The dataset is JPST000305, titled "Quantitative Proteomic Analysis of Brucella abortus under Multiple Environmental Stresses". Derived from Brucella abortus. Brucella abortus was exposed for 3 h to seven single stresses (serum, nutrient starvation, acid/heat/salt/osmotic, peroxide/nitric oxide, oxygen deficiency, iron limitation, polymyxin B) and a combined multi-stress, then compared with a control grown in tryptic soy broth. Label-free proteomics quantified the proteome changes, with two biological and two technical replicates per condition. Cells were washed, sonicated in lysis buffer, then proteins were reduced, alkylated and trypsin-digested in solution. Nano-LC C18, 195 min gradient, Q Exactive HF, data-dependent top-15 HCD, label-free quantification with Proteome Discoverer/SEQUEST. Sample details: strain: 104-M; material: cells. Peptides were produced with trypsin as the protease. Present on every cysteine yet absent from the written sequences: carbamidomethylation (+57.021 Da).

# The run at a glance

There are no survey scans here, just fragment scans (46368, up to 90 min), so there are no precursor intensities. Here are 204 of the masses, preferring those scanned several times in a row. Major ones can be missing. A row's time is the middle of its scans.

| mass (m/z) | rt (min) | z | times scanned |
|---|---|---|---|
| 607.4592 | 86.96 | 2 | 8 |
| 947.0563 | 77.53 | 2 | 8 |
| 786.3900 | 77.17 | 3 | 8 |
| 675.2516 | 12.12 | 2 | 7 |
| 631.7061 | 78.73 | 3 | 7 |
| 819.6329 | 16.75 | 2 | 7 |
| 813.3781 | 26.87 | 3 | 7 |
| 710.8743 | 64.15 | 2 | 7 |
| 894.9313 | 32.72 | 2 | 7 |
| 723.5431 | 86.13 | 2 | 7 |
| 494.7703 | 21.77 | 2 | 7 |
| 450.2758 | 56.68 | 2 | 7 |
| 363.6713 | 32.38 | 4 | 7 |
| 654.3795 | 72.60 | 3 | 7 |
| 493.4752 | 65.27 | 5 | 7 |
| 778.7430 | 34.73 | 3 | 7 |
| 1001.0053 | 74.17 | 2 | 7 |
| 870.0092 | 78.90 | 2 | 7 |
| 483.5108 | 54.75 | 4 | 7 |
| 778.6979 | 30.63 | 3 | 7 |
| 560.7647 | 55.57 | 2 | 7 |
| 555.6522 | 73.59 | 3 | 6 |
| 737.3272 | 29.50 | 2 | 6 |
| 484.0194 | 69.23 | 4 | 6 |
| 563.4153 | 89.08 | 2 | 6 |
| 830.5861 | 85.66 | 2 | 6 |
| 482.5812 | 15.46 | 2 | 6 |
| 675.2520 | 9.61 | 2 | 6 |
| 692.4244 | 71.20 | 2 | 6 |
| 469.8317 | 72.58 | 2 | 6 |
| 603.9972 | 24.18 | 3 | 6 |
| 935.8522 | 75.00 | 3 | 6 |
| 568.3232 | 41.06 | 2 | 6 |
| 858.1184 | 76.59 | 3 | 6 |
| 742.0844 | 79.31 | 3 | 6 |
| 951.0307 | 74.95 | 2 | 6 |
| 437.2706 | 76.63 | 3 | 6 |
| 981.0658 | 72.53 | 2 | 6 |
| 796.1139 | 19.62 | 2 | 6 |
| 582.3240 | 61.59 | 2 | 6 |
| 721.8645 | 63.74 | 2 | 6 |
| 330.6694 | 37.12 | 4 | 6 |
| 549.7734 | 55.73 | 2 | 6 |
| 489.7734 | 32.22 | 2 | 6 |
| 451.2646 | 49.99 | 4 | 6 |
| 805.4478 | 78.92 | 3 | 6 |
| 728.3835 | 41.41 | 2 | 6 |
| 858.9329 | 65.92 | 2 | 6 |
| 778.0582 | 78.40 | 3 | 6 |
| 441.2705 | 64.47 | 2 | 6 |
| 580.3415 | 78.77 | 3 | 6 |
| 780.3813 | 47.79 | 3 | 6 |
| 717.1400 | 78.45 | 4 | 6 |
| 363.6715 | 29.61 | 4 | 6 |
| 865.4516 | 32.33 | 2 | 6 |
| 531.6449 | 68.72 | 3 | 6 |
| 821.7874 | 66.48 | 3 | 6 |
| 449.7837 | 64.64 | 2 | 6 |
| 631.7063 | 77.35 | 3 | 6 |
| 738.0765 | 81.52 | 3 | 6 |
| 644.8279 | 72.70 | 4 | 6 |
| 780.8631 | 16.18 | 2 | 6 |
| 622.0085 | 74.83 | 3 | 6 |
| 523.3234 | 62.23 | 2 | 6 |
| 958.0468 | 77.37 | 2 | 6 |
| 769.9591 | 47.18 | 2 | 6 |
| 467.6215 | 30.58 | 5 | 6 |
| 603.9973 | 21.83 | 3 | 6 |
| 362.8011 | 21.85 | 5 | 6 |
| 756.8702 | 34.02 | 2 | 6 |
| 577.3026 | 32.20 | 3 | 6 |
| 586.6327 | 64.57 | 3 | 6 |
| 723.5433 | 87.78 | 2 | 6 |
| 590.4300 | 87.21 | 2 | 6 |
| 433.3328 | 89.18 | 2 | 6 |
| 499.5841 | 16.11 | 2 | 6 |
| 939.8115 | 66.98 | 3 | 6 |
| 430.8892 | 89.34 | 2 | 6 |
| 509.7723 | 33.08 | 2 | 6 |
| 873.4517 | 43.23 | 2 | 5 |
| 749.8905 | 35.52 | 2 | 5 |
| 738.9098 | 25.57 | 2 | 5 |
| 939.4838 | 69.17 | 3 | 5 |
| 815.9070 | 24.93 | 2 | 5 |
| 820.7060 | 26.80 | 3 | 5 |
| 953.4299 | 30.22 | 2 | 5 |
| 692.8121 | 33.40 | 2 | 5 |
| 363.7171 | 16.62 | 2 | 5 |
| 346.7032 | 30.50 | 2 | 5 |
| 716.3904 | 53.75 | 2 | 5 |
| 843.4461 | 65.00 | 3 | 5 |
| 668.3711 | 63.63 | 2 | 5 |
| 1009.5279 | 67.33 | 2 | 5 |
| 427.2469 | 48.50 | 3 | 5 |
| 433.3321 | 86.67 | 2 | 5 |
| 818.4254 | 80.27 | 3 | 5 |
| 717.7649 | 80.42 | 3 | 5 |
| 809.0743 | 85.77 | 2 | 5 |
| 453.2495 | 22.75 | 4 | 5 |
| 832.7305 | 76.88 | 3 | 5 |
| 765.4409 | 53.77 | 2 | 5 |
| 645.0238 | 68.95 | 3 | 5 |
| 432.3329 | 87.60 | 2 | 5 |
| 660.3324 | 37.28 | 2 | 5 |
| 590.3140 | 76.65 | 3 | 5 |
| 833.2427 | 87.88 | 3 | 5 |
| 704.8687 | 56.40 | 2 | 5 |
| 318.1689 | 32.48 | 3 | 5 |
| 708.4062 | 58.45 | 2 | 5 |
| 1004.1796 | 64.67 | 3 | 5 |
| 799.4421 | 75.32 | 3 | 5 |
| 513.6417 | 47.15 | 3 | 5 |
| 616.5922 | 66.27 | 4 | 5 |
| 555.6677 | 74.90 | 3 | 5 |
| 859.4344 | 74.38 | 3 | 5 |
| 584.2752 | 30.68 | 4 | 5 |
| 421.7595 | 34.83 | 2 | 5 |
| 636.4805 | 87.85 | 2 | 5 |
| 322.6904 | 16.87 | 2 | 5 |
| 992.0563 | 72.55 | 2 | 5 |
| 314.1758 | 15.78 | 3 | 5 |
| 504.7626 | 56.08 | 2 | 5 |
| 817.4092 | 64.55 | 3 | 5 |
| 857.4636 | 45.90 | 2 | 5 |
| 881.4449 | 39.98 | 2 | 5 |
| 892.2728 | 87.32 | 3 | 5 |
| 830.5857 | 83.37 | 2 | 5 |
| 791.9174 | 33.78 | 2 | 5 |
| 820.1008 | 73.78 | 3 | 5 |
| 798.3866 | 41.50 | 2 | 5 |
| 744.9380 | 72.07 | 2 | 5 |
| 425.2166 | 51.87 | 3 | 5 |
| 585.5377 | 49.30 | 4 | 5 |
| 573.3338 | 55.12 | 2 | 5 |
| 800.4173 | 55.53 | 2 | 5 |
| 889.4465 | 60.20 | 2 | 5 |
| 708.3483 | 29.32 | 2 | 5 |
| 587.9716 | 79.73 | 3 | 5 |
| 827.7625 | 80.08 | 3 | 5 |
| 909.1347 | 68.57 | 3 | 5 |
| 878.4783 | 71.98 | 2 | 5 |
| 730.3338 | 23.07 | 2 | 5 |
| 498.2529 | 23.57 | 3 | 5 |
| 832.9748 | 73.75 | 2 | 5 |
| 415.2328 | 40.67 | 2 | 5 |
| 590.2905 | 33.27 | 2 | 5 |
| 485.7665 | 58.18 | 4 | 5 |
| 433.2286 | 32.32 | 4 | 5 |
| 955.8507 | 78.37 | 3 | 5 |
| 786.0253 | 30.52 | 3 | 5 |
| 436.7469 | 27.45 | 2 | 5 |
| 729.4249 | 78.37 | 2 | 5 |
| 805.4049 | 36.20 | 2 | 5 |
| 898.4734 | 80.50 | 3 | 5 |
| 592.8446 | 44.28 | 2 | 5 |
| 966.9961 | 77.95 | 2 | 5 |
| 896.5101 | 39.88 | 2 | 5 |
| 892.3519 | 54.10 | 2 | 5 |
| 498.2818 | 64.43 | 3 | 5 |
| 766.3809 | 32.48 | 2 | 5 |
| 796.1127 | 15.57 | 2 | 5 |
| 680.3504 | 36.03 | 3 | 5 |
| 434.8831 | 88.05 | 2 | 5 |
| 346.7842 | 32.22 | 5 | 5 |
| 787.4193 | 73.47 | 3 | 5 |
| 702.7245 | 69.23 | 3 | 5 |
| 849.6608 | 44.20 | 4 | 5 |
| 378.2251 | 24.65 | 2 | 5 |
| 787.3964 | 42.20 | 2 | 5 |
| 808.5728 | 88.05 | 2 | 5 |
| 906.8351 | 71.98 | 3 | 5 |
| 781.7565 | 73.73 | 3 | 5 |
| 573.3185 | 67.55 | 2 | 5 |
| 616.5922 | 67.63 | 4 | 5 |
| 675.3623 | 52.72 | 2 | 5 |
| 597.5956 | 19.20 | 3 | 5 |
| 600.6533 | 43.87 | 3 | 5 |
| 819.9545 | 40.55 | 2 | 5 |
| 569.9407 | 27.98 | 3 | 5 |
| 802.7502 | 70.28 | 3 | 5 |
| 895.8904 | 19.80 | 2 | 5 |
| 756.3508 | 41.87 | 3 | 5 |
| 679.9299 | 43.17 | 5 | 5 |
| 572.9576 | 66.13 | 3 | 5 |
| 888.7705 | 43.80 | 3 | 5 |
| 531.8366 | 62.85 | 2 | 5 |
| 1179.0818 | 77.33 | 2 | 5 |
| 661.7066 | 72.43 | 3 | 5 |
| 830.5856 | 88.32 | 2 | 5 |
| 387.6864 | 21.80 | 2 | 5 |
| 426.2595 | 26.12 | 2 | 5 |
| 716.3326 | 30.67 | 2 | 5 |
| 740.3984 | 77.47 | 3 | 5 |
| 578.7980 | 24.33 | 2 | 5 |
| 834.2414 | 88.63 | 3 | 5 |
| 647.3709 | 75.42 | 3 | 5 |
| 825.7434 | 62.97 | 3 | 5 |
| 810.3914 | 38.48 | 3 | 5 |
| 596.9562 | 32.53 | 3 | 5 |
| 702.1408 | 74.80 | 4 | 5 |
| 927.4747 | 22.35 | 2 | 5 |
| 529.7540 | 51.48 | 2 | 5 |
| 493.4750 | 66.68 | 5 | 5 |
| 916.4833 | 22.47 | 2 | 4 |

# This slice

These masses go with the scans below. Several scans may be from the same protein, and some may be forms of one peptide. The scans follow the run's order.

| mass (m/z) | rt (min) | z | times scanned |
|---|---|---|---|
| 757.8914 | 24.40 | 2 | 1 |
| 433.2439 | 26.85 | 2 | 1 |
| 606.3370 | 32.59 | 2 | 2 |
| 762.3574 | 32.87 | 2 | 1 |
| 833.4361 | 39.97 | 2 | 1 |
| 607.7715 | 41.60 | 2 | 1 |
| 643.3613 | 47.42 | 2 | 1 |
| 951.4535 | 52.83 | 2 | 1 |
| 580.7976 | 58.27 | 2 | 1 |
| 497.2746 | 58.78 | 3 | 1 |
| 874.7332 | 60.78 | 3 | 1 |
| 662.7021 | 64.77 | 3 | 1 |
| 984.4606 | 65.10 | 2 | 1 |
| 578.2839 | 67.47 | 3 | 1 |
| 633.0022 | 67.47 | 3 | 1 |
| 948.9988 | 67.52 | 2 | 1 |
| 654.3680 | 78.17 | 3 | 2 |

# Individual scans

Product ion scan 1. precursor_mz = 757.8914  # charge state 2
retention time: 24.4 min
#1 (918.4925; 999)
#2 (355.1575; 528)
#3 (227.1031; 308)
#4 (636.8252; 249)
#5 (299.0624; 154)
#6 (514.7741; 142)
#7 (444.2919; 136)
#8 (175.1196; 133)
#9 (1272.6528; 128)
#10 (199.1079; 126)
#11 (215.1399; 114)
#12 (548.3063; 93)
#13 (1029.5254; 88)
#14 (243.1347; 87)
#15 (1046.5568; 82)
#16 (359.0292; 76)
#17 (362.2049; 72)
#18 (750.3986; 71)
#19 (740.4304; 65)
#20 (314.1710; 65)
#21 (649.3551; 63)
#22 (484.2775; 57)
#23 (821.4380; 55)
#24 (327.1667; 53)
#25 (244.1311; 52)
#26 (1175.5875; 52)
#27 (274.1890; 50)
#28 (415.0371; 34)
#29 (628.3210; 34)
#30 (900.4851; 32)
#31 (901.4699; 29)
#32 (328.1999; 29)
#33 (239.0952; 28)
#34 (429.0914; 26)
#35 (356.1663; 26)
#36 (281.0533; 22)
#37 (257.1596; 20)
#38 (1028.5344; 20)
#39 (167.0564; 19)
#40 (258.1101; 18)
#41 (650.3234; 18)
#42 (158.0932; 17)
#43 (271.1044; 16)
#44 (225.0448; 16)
Fragment matches:
m/z 362.2049: y3+ +NTK
m/z 548.3063: y5+ +SV
m/z 649.3551: y6+ +T
m/z 750.3986: y7+ +T
m/z 821.4380: y8+ +A
m/z 918.4925: y9+ +P
m/z 1046.5568: y10+ +Q
m/z 1175.5875: y11+ +E
m/z 1272.6528: y12+ +P
m/z 636.8252: y12++
m/z 243.1347: b2+ +IE
m/z 900.4851: y9-H2O+
m/z 901.4699: y9-NH3+
m/z 1028.5344: y10-H2O+
m/z 1029.5254: y10-NH3+
m/z 514.7741: y10-H2O++
m/z 628.3210: y12-NH3++
m/z 215.1399: a2+
m/z 199.1079: internal-EP-CO
m/z 227.1031: internal-EP
m/z 258.1101: internal-EQ
Ranking:
* IEPEQPATTSVNTK	0.99

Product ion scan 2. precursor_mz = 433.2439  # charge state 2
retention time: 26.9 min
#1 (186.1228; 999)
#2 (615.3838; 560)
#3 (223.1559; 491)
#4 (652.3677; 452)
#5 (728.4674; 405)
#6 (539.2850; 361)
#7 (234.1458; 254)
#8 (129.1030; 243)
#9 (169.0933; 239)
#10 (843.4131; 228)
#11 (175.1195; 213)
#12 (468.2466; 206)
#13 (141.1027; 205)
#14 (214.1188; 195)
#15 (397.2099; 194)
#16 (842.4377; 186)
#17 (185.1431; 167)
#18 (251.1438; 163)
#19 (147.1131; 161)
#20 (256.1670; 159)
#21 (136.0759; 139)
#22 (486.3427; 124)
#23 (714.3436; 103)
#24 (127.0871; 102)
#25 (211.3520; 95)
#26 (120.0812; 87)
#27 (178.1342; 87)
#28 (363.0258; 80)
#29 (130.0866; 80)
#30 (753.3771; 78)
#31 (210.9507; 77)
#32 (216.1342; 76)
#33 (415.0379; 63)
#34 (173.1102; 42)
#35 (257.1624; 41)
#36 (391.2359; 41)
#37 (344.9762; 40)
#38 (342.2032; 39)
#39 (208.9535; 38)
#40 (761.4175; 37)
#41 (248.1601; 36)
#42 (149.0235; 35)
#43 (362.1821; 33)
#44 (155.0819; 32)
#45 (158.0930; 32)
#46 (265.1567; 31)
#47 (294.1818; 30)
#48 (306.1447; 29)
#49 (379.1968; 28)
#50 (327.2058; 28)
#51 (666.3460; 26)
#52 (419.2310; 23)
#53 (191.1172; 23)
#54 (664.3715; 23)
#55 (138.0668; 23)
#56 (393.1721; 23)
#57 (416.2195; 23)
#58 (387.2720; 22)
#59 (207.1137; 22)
Fragment matches:
m/z 147.1131: y1+ +K
m/z 234.1458: y2+ +S
m/z 397.2099: y3+ +Y
m/z 468.2466: y4+ +A
m/z 539.2850: y5+ +A
m/z 652.3677: y6+ +I
m/z 214.1188: b2+ +NV
m/z 327.2058: b3+ +I
m/z 129.1030: y1-H2O+
m/z 130.0866: y1-NH3+
m/z 216.1342: y2-H2O+
m/z 379.1968: y3-H2O+
m/z 186.1228: a2+
m/z 256.1670: internal-IAA
m/z 306.1447: internal-AAY
m/z 419.2310: internal-IAAY
m/z 136.0759: immonium Y
Ranking:
* NVIAAYSK	0.99
Looks chimeric with: HIEVIVR, 2+, precursor 433.27. Ions: y1+ 175.1195, y3+ 387.2720, y4+ 486.3427, y5+ 615.3838, y6+ 728.4674

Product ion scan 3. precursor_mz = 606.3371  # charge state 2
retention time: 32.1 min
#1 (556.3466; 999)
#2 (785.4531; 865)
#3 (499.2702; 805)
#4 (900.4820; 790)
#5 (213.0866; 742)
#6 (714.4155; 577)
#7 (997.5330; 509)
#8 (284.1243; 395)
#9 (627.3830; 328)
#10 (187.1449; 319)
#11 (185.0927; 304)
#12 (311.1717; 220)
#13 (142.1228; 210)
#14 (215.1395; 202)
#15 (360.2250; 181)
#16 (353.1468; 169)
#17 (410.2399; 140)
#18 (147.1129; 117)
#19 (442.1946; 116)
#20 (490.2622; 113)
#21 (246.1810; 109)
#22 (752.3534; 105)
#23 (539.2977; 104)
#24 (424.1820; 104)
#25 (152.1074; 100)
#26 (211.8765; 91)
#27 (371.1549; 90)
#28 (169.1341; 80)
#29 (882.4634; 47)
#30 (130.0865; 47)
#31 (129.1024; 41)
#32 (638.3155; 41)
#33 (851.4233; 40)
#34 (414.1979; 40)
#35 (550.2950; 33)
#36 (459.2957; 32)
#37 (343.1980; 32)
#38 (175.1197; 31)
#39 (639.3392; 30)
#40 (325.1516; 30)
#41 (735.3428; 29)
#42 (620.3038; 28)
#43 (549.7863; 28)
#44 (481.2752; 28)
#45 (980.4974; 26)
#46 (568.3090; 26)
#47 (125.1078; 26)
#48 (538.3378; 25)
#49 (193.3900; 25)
Fragment matches:
m/z 147.1129: y1+ +K
m/z 246.1810: y2+ +V
m/z 360.2250: y3+ +N
m/z 459.2957: y4+ +V
m/z 556.3466: y5+ +P
m/z 627.3830: y6+ +A
m/z 714.4155: y7+ +S
m/z 785.4531: y8+ +A
m/z 900.4820: y9+ +D
m/z 997.5330: y10+ +P
m/z 499.2702: y10++
m/z 215.1395: b2+ +LT
m/z 129.1024: y1-H2O+
m/z 130.0865: y1-NH3+
m/z 343.1980: y3-NH3+
m/z 882.4634: y9-H2O+
m/z 980.4974: y10-NH3+
m/z 490.2622: y10-H2O++
m/z 638.3155: b7-H2O+
m/z 187.1449: a2+
m/z 185.0927: internal-PD-CO
m/z 213.0866: internal-PD
m/z 284.1243: internal-PDA
m/z 311.1717: internal-PVN
m/z 371.1549: internal-PDAS
m/z 410.2399: internal-PVNV
m/z 442.1946: internal-PDASA
Ranking:
* LTPDASAPVNVK	0.99

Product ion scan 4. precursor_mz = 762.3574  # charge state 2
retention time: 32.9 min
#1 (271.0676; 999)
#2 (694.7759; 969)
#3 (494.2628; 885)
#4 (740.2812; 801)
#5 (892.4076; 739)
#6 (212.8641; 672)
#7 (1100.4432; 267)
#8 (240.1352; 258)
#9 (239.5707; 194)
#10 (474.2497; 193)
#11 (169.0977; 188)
Fragment matches:
m/z 494.2628: y4+
m/z 892.4076: y8+
m/z 240.1352: internal-PAA
Ranking:
* AYPAAGTPDADPYSK	0.60

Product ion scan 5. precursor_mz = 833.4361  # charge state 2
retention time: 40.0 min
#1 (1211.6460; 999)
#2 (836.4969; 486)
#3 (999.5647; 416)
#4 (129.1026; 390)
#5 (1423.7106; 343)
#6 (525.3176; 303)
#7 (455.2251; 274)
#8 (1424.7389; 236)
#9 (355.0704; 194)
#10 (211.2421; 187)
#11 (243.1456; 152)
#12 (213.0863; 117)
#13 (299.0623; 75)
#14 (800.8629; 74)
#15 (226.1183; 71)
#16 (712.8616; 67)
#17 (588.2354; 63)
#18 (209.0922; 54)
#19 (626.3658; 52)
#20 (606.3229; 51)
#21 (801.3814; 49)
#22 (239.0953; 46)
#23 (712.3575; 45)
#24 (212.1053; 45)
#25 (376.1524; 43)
Fragment matches:
m/z 525.3176: y5+
m/z 626.3658: y6+ +T
m/z 836.4969: y8+ +PL
m/z 999.5647: y9+ +Y
m/z 1211.6460: y11+ +PD
m/z 606.3229: y11++
m/z 1423.7106: y13+ +PD
m/z 712.3575: y13++
m/z 243.1456: b2+ +KN
m/z 455.2251: b4+ +PD
m/z 226.1183: b2-NH3+
m/z 212.1053: internal-NP
m/z 213.0863: internal-PD
m/z 376.1524: internal-PDY
m/z 712.8616: y13++ 13C
Ranking:
* KNPDPDYPLTPPVGR	0.90

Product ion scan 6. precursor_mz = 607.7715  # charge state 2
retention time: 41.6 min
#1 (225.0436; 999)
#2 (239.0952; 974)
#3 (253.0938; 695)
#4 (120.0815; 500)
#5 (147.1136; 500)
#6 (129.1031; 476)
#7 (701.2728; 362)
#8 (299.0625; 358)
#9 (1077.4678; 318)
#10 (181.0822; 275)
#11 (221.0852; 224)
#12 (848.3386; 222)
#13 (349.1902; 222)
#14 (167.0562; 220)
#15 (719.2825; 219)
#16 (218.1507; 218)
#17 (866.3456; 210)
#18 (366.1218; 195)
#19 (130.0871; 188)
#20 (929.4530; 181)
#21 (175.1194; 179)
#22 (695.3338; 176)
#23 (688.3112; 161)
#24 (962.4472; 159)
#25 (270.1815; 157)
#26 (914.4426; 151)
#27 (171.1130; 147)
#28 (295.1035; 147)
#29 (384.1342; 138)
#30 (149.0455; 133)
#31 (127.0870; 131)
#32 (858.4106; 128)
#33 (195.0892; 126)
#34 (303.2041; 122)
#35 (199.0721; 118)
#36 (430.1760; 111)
Fragment matches:
m/z 147.1136: y1+ +K
m/z 218.1507: y2+ +A
m/z 349.1902: y3+ +M
m/z 962.4472: y8+
m/z 1077.4678: y9+ +D
m/z 253.0938: b2+ +HD
m/z 384.1342: b3+ +M
m/z 719.2825: b6+ +YAT
m/z 866.3456: b7+ +F
m/z 129.1031: y1-H2O+
m/z 130.0871: y1-NH3+
m/z 366.1218: b3-H2O+
m/z 701.2728: b6-H2O+
m/z 848.3386: b7-H2O+
m/z 120.0815: immonium F
Ranking:
* HDMYATFMAK	0.99

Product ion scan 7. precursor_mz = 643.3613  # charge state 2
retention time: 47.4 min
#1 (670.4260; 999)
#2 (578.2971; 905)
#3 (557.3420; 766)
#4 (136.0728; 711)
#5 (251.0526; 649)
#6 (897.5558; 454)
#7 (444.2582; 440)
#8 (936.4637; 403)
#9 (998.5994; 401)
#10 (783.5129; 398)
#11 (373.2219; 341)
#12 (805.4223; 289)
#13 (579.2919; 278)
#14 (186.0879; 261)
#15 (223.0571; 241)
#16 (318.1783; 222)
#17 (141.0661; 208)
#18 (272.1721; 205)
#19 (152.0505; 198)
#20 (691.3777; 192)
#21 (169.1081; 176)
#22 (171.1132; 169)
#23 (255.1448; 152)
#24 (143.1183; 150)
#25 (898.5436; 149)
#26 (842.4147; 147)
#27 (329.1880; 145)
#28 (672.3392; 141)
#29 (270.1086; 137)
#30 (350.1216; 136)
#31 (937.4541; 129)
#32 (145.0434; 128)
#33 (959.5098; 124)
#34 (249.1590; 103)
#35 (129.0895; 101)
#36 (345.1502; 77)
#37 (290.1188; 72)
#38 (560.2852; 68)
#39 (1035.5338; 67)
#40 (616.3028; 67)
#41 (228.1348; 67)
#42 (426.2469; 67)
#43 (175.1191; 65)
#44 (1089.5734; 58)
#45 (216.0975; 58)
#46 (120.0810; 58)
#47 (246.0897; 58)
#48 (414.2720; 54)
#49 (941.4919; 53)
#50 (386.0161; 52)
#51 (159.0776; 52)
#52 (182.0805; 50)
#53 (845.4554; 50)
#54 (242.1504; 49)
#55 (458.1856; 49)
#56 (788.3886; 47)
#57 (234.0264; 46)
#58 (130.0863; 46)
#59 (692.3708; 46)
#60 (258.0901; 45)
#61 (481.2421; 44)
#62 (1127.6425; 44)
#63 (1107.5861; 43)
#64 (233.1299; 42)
Fragment matches:
m/z 175.1191: y1+ +R
m/z 272.1721: y2+ +P
m/z 373.2219: y3+ +T
m/z 444.2582: y4+ +A
m/z 557.3420: y5+ +L
m/z 670.4260: y6+ +L
m/z 783.5129: y7+ +L
m/z 897.5558: y8+ +N
m/z 998.5994: y9+ +T
m/z 1127.6425: y10+ +E
m/z 159.0776: b2+ +AS
m/z 616.3028: b6+
m/z 255.1448: y2-NH3+
m/z 426.2469: y4-H2O+
m/z 141.0661: b2-H2O+
m/z 270.1086: b3-H2O+
Ranking:
* ASETNLLLATPR	0.99

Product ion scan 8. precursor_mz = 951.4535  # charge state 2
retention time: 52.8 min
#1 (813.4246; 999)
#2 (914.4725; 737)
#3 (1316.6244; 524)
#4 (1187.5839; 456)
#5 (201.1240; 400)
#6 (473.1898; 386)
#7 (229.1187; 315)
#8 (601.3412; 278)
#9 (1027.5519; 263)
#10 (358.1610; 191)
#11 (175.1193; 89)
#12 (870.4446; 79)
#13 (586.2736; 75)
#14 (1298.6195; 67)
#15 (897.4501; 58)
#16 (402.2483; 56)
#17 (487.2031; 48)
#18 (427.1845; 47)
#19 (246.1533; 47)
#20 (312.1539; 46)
Fragment matches:
m/z 175.1193: y1+ +R
m/z 246.1533: y2+ +A
m/z 402.2483: y4+ +GV
m/z 601.3412: y6+ +QA
m/z 813.4246: y8+ +PD
m/z 914.4725: y9+ +T
m/z 1027.5519: y10+ +I
m/z 1187.5839: y11+ +C
m/z 1316.6244: y12+ +E
m/z 229.1187: b2+ +DI
m/z 358.1610: b3+ +E
m/z 473.1898: b4+ +D
m/z 586.2736: b5+ +I
m/z 897.4501: y9-NH3+
m/z 1298.6195: y12-H2O+
m/z 201.1240: a2+
m/z 487.2031: internal-EDIE
Ranking:
* DIEDIECITPDQAGVAR	0.99

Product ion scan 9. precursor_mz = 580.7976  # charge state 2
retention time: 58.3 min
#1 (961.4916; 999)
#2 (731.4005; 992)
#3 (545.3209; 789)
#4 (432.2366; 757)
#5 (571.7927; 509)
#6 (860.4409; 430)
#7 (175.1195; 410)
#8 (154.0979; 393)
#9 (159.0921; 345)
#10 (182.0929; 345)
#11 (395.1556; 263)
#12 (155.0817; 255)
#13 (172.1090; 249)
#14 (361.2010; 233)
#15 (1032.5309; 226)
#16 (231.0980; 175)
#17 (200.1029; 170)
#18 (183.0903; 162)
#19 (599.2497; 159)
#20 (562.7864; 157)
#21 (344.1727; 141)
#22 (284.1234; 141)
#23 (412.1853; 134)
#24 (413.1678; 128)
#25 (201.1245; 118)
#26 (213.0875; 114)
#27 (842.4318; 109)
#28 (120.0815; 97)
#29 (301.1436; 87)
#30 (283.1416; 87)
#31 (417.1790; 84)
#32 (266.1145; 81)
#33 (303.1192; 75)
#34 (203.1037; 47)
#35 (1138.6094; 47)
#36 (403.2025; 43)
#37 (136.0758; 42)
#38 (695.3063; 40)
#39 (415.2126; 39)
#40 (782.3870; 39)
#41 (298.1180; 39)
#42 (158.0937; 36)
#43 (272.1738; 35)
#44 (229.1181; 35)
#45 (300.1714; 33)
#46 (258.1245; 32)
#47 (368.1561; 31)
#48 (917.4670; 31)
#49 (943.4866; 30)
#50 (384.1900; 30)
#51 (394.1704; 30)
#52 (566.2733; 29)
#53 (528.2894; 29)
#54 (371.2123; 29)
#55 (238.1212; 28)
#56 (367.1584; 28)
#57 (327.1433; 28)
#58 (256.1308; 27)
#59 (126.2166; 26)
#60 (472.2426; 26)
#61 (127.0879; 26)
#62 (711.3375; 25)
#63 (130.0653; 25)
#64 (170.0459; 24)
Fragment matches:
m/z 175.1195: y1+ +R
m/z 361.2010: y2+ +W
m/z 432.2366: y3+ +A
m/z 545.3209: y4+ +L
m/z 731.4005: y5+ +W
m/z 860.4409: y6+ +E
m/z 961.4916: y7+ +T
m/z 1032.5309: y8+ +A
m/z 200.1029: b2+ +QA
m/z 158.0937: y1-NH3+
m/z 344.1727: y2-NH3+
m/z 415.2126: y3-NH3+
m/z 528.2894: y4-NH3+
m/z 842.4318: y6-H2O+
m/z 943.4866: y7-H2O+
m/z 472.2426: y7-H2O++
m/z 182.0929: b2-H2O+
m/z 283.1416: b3-H2O+
m/z 284.1234: b3-NH3+
m/z 412.1853: b4-H2O+
m/z 413.1678: b4-NH3+
m/z 599.2497: b5-NH3+
m/z 782.3870: b7-H2O+
m/z 172.1090: a2+
m/z 571.7927: precursor-H2O++
m/z 203.1037: internal-TE-CO
m/z 213.0875: internal-TE-H2O
m/z 231.0980: internal-TE
m/z 258.1245: internal-AW
m/z 300.1714: internal-WL
m/z 417.1790: internal-TEW
m/z 159.0921: immonium W
Ranking:
* QATEWLAWR	0.99

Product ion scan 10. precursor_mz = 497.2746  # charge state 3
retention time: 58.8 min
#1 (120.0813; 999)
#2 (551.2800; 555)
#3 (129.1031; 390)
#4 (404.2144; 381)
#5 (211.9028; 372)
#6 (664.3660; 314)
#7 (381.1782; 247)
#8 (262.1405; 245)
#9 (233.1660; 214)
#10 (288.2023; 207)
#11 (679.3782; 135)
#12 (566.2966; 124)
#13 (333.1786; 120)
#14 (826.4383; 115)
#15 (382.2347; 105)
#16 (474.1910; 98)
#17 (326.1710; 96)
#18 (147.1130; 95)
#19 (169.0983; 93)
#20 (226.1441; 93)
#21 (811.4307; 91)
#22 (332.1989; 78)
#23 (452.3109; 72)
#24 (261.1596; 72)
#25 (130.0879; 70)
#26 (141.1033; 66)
Fragment matches:
m/z 147.1130: y1+ +K
m/z 262.1405: y2+ +D
m/z 333.1786: y3+ +A
m/z 404.2144: y4+ +A
m/z 551.2800: y5+ +F
m/z 664.3660: y6+ +L
m/z 811.4307: y7+ +F
m/z 566.2966: b6+
m/z 679.3782: b7+ +L
m/z 826.4383: b8+ +F
m/z 129.1031: y1-H2O+
m/z 130.0879: y1-NH3+
m/z 169.0983: b2-NH3+
m/z 233.1660: internal-LF-CO
m/z 261.1596: internal-LF
m/z 326.1710: internal-PDL
m/z 332.1989: internal-LFA
m/z 381.1782: internal-PAPD
m/z 120.0813: immonium F
Ranking:
* GKPAPDLFLFAADK	0.99

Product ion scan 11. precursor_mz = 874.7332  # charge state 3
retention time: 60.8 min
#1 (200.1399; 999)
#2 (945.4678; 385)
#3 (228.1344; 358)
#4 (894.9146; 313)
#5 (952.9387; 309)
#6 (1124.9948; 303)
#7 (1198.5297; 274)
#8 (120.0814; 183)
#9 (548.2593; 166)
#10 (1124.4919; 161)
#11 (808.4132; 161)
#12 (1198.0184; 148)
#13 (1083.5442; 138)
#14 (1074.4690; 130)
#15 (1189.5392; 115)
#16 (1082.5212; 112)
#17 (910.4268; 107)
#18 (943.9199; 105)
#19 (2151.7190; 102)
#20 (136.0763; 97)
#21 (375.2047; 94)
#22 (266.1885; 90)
Fragment matches:
m/z 548.2593: y5+
m/z 808.4132: y7+ +FL
m/z 945.4678: y8+ +H
m/z 1082.5212: y9+ +H
m/z 894.9146: y16++
m/z 1124.4919: y20++
m/z 1198.0184: y21++ +F
m/z 228.1344: b2+ +NI
m/z 375.2047: b3+ +F
m/z 943.9199: y17-NH3++
m/z 200.1399: a2+
m/z 120.0814: immonium F
m/z 1124.9948: y20++ 13C
m/z 1198.5297: y21++ 13C
Ranking:
* NIFTNEDGSESQAFHHFLGGMQR	0.90

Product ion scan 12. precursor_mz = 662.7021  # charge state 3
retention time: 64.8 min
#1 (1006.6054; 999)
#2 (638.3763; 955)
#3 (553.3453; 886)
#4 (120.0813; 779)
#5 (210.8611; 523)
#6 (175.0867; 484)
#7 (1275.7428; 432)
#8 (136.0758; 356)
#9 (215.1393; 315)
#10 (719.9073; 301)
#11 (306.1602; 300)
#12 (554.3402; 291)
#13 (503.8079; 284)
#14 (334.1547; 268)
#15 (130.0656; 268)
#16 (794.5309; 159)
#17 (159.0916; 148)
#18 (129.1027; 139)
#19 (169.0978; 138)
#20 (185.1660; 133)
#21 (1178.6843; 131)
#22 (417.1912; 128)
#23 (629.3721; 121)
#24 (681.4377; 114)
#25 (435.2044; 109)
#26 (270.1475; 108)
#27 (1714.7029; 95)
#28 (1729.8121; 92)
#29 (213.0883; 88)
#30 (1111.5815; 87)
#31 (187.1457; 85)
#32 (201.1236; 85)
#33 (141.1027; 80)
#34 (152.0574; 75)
Fragment matches:
m/z 553.3453: y5+
m/z 681.4377: y6+ +K
m/z 794.5309: y7+ +L
m/z 1006.6054: y9+ +PD
m/z 503.8079: y9++
m/z 1178.6843: y11+ +AT
m/z 1275.7428: y12+ +P
m/z 638.3763: y12++
m/z 719.9073: y13++ +Y
m/z 334.1547: b2+ +FW
m/z 435.2044: b3+ +T
m/z 629.3721: y12-H2O++
m/z 417.1912: b3-H2O+
m/z 306.1602: a2+
m/z 141.1027: internal-PA-CO
m/z 169.0978: internal-PA
m/z 187.1457: internal-TL-CO
m/z 213.0883: internal-PD
m/z 215.1393: internal-TL
m/z 270.1475: internal-PAT
m/z 120.0813: immonium F
m/z 136.0758: immonium Y
m/z 159.0916: immonium W
Ranking:
* FWTLYPATPDLKPIAPR	0.99

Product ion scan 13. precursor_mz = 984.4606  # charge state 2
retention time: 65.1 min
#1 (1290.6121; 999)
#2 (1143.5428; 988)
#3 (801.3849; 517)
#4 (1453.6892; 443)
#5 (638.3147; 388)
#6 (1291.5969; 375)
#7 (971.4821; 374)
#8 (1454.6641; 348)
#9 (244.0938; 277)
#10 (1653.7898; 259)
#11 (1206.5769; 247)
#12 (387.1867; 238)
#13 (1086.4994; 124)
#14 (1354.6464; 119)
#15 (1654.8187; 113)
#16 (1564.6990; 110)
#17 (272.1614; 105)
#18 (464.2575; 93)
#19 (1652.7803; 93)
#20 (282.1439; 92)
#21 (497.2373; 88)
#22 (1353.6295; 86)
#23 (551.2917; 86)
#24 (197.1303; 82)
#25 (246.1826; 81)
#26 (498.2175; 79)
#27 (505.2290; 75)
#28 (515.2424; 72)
Fragment matches:
m/z 246.1826: y2+ +VK
m/z 464.2575: y4+ +SM
m/z 551.2917: y5+ +S
m/z 638.3147: y6+ +S
m/z 801.3849: y7+ +Y
m/z 971.4821: y9+ +AV
m/z 1086.4994: y10+ +D
m/z 1143.5428: y11+ +G
m/z 1290.6121: y12+ +F
m/z 1453.6892: y13+ +Y
m/z 272.1614: b3+ +TGL
m/z 387.1867: b4+ +D
m/z 515.2424: b5+ +Q
m/z 1564.6990: y14-NH3+
m/z 497.2373: b5-H2O+
m/z 498.2175: b5-NH3+
m/z 244.0938: internal-DQ
Ranking:
* TGLDQYFGDAVYSSSMVK	0.99

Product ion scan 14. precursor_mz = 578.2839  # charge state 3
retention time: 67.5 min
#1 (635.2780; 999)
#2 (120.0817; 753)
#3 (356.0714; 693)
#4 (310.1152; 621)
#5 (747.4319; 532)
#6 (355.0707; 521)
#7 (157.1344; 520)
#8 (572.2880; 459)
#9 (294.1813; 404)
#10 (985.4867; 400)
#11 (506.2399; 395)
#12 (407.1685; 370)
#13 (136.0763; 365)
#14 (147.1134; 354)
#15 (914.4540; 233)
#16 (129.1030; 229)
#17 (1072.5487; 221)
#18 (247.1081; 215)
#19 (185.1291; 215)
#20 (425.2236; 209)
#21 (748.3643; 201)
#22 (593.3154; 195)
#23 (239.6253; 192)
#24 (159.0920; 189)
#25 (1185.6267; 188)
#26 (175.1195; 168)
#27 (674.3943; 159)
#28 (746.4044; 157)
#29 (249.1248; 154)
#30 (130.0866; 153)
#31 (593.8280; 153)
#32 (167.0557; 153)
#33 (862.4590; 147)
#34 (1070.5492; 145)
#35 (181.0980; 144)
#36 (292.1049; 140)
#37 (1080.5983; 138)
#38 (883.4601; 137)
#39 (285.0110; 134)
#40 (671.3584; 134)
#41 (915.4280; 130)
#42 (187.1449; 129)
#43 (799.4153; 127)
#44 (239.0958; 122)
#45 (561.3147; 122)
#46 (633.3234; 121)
Fragment matches:
m/z 147.1134: y1+ +K
m/z 294.1813: y2+ +F
m/z 425.2236: y3+ +M
m/z 572.2880: y4+ +F
m/z 671.3584: y5+ +V
m/z 799.4153: y6+ +Q
m/z 914.4540: y7+ +D
m/z 985.4867: y8+ +A
m/z 310.1152: b3+ +HGD
m/z 407.1685: b4+ +P
m/z 506.2399: b5+ +V
m/z 635.2780: b6+ +E
m/z 748.3643: b7+ +L
m/z 129.1030: y1-H2O+
m/z 130.0866: y1-NH3+
m/z 292.1049: b3-H2O+
m/z 157.1344: internal-LA-CO
m/z 185.1291: internal-LA
m/z 120.0817: immonium F
Ranking:
* HGDPVELADQVFMFK	0.99

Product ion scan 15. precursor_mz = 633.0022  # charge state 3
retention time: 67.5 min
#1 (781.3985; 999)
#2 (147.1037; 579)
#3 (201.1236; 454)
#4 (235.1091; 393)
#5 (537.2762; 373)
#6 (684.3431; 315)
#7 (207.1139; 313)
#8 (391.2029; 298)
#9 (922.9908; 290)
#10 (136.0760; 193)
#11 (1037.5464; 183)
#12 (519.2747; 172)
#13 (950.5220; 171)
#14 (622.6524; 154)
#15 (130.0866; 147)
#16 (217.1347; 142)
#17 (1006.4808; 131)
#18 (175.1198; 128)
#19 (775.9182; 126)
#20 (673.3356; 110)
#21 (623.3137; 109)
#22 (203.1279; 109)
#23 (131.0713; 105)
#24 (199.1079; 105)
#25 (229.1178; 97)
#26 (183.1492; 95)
Fragment matches:
m/z 175.1198: y1+ +R
m/z 537.2762: y4+ +YAQ
m/z 684.3431: y5+ +F
m/z 781.3985: y6+ +P
m/z 391.2029: y6++
m/z 235.1091: b2+ +AY
m/z 207.1139: a2+
m/z 136.0760: immonium Y
Ranking:
* AYLPLGTTEGLPFYAQR	0.90

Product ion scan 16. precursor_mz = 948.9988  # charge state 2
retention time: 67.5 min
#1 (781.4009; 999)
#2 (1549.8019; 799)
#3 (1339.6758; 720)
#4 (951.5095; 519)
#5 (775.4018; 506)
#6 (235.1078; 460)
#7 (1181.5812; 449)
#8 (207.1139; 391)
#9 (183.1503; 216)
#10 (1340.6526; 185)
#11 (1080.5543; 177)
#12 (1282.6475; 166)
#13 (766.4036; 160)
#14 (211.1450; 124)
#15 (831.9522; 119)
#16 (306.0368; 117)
Fragment matches:
m/z 781.4009: y6+
m/z 951.5095: y8+ +GL
m/z 1080.5543: y9+ +E
m/z 1181.5812: y10+ +T
m/z 1282.6475: y11+ +T
m/z 1339.6758: y12+ +G
m/z 1549.8019: y14+ +PL
m/z 775.4018: y14++
m/z 831.9522: y15++ +L
m/z 235.1078: b2+ +AY
m/z 766.4036: y14-H2O++
m/z 207.1139: a2+
m/z 183.1503: internal-LP-CO
m/z 211.1450: internal-LP
Ranking:
* AYLPLGTTEGLPFYAQR	0.99

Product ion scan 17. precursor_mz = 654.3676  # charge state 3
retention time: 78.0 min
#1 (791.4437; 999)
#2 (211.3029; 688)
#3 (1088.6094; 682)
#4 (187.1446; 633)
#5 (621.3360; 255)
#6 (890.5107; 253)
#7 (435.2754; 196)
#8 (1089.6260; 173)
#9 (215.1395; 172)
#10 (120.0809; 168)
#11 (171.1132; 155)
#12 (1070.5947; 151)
Fragment matches:
m/z 435.2754: y3+ +FLR
m/z 621.3360: y5+ +AD
m/z 791.4437: y7+ +GI
m/z 890.5107: y8+ +V
m/z 1088.6094: y10+ +PT
m/z 215.1395: b2+ +TL
m/z 1070.5947: y10-H2O+
m/z 187.1446: a2+
m/z 171.1132: internal-GI
m/z 120.0809: immonium F
Ranking:
* TLFAQALQPTVGIADFLR	0.90

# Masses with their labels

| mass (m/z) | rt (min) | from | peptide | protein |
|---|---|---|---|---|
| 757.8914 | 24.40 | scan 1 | IEPEQPATTSVNTK | Glutamine synthetase family protein (Q578P8) |
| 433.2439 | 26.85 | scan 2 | NVIAAYSK | Glutamine synthetase family protein (Q578P8) |
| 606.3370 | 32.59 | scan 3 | LTPDASAPVNVK | Glutamine synthetase family protein (Q578P8) |
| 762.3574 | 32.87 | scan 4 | AYPAAGTPDADPYSK (uncertain) | DUF1214 domain-containing protein (Q57EF3), if the peptide is right |
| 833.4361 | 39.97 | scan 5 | KNPDPDYPLTPPVGR | Glutamine synthetase family protein (Q578P8) |
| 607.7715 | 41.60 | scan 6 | HDMYATFMAK | Glutamine synthetase family protein (Q578P8) |
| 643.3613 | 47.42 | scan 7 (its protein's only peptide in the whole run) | ASETNLLLATPR | Transcriptional regulator, AsnC family (Q579C1) (rests on one peptide) |
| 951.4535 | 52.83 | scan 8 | DIEDIECITPDQAGVAR | Glutamine synthetase family protein (Q578P8) |
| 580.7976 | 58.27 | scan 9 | QATEWLAWR | Glutamine synthetase family protein (Q578P8) |
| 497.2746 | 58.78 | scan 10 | GKPAPDLFLFAADK | Hydrolase, haloacid dehalogenase-like family (Q579I5) |
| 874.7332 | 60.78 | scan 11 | NIFTNEDGSESQAFHHFLGGMQR | Glutamine synthetase family protein (Q578P8) |
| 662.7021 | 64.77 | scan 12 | FWTLYPATPDLKPIAPR | DUF1214 domain-containing protein (Q57EF3) |
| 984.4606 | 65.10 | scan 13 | TGLDQYFGDAVYSSSMVK | Hydrolase, haloacid dehalogenase-like family (Q579I5) |
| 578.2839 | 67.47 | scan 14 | HGDPVELADQVFMFK | Glutamine synthetase family protein (Q578P8) |
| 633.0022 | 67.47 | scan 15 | AYLPLGTTEGLPFYAQR | DUF1214 domain-containing protein (Q57EF3) |
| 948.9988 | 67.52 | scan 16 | AYLPLGTTEGLPFYAQR | DUF1214 domain-containing protein (Q57EF3) |
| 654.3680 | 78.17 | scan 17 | TLFAQALQPTVGIADFLR | Hydrolase, haloacid dehalogenase-like family (Q579I5) |

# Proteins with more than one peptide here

- Scans 1, 2, 3, 5, 6, 8, 9, 11 and 14: 9 peptides of Glutamine synthetase family protein (BruAb2_0464, Q578P8). These scans cover residues 33-58, 148-155, 173-187, 242-256, 266-275, 299-321, 340-351 and 403-416 of its 476 residues.
- Scans 10, 13 and 17: 3 peptides of Hydrolase, haloacid dehalogenase-like family (BruAb2_0264, Q579I5). These scans cover residues 82-99, 123-140 and 142-155 of its 223 residues.
- Scans 12, 15 and 16: 2 peptides of DUF1214 domain-containing protein (BruAb1_0603, Q57EF3). These scans cover residues 64-80 and 104-120 of its 203 residues. Scan 4 may belong here too.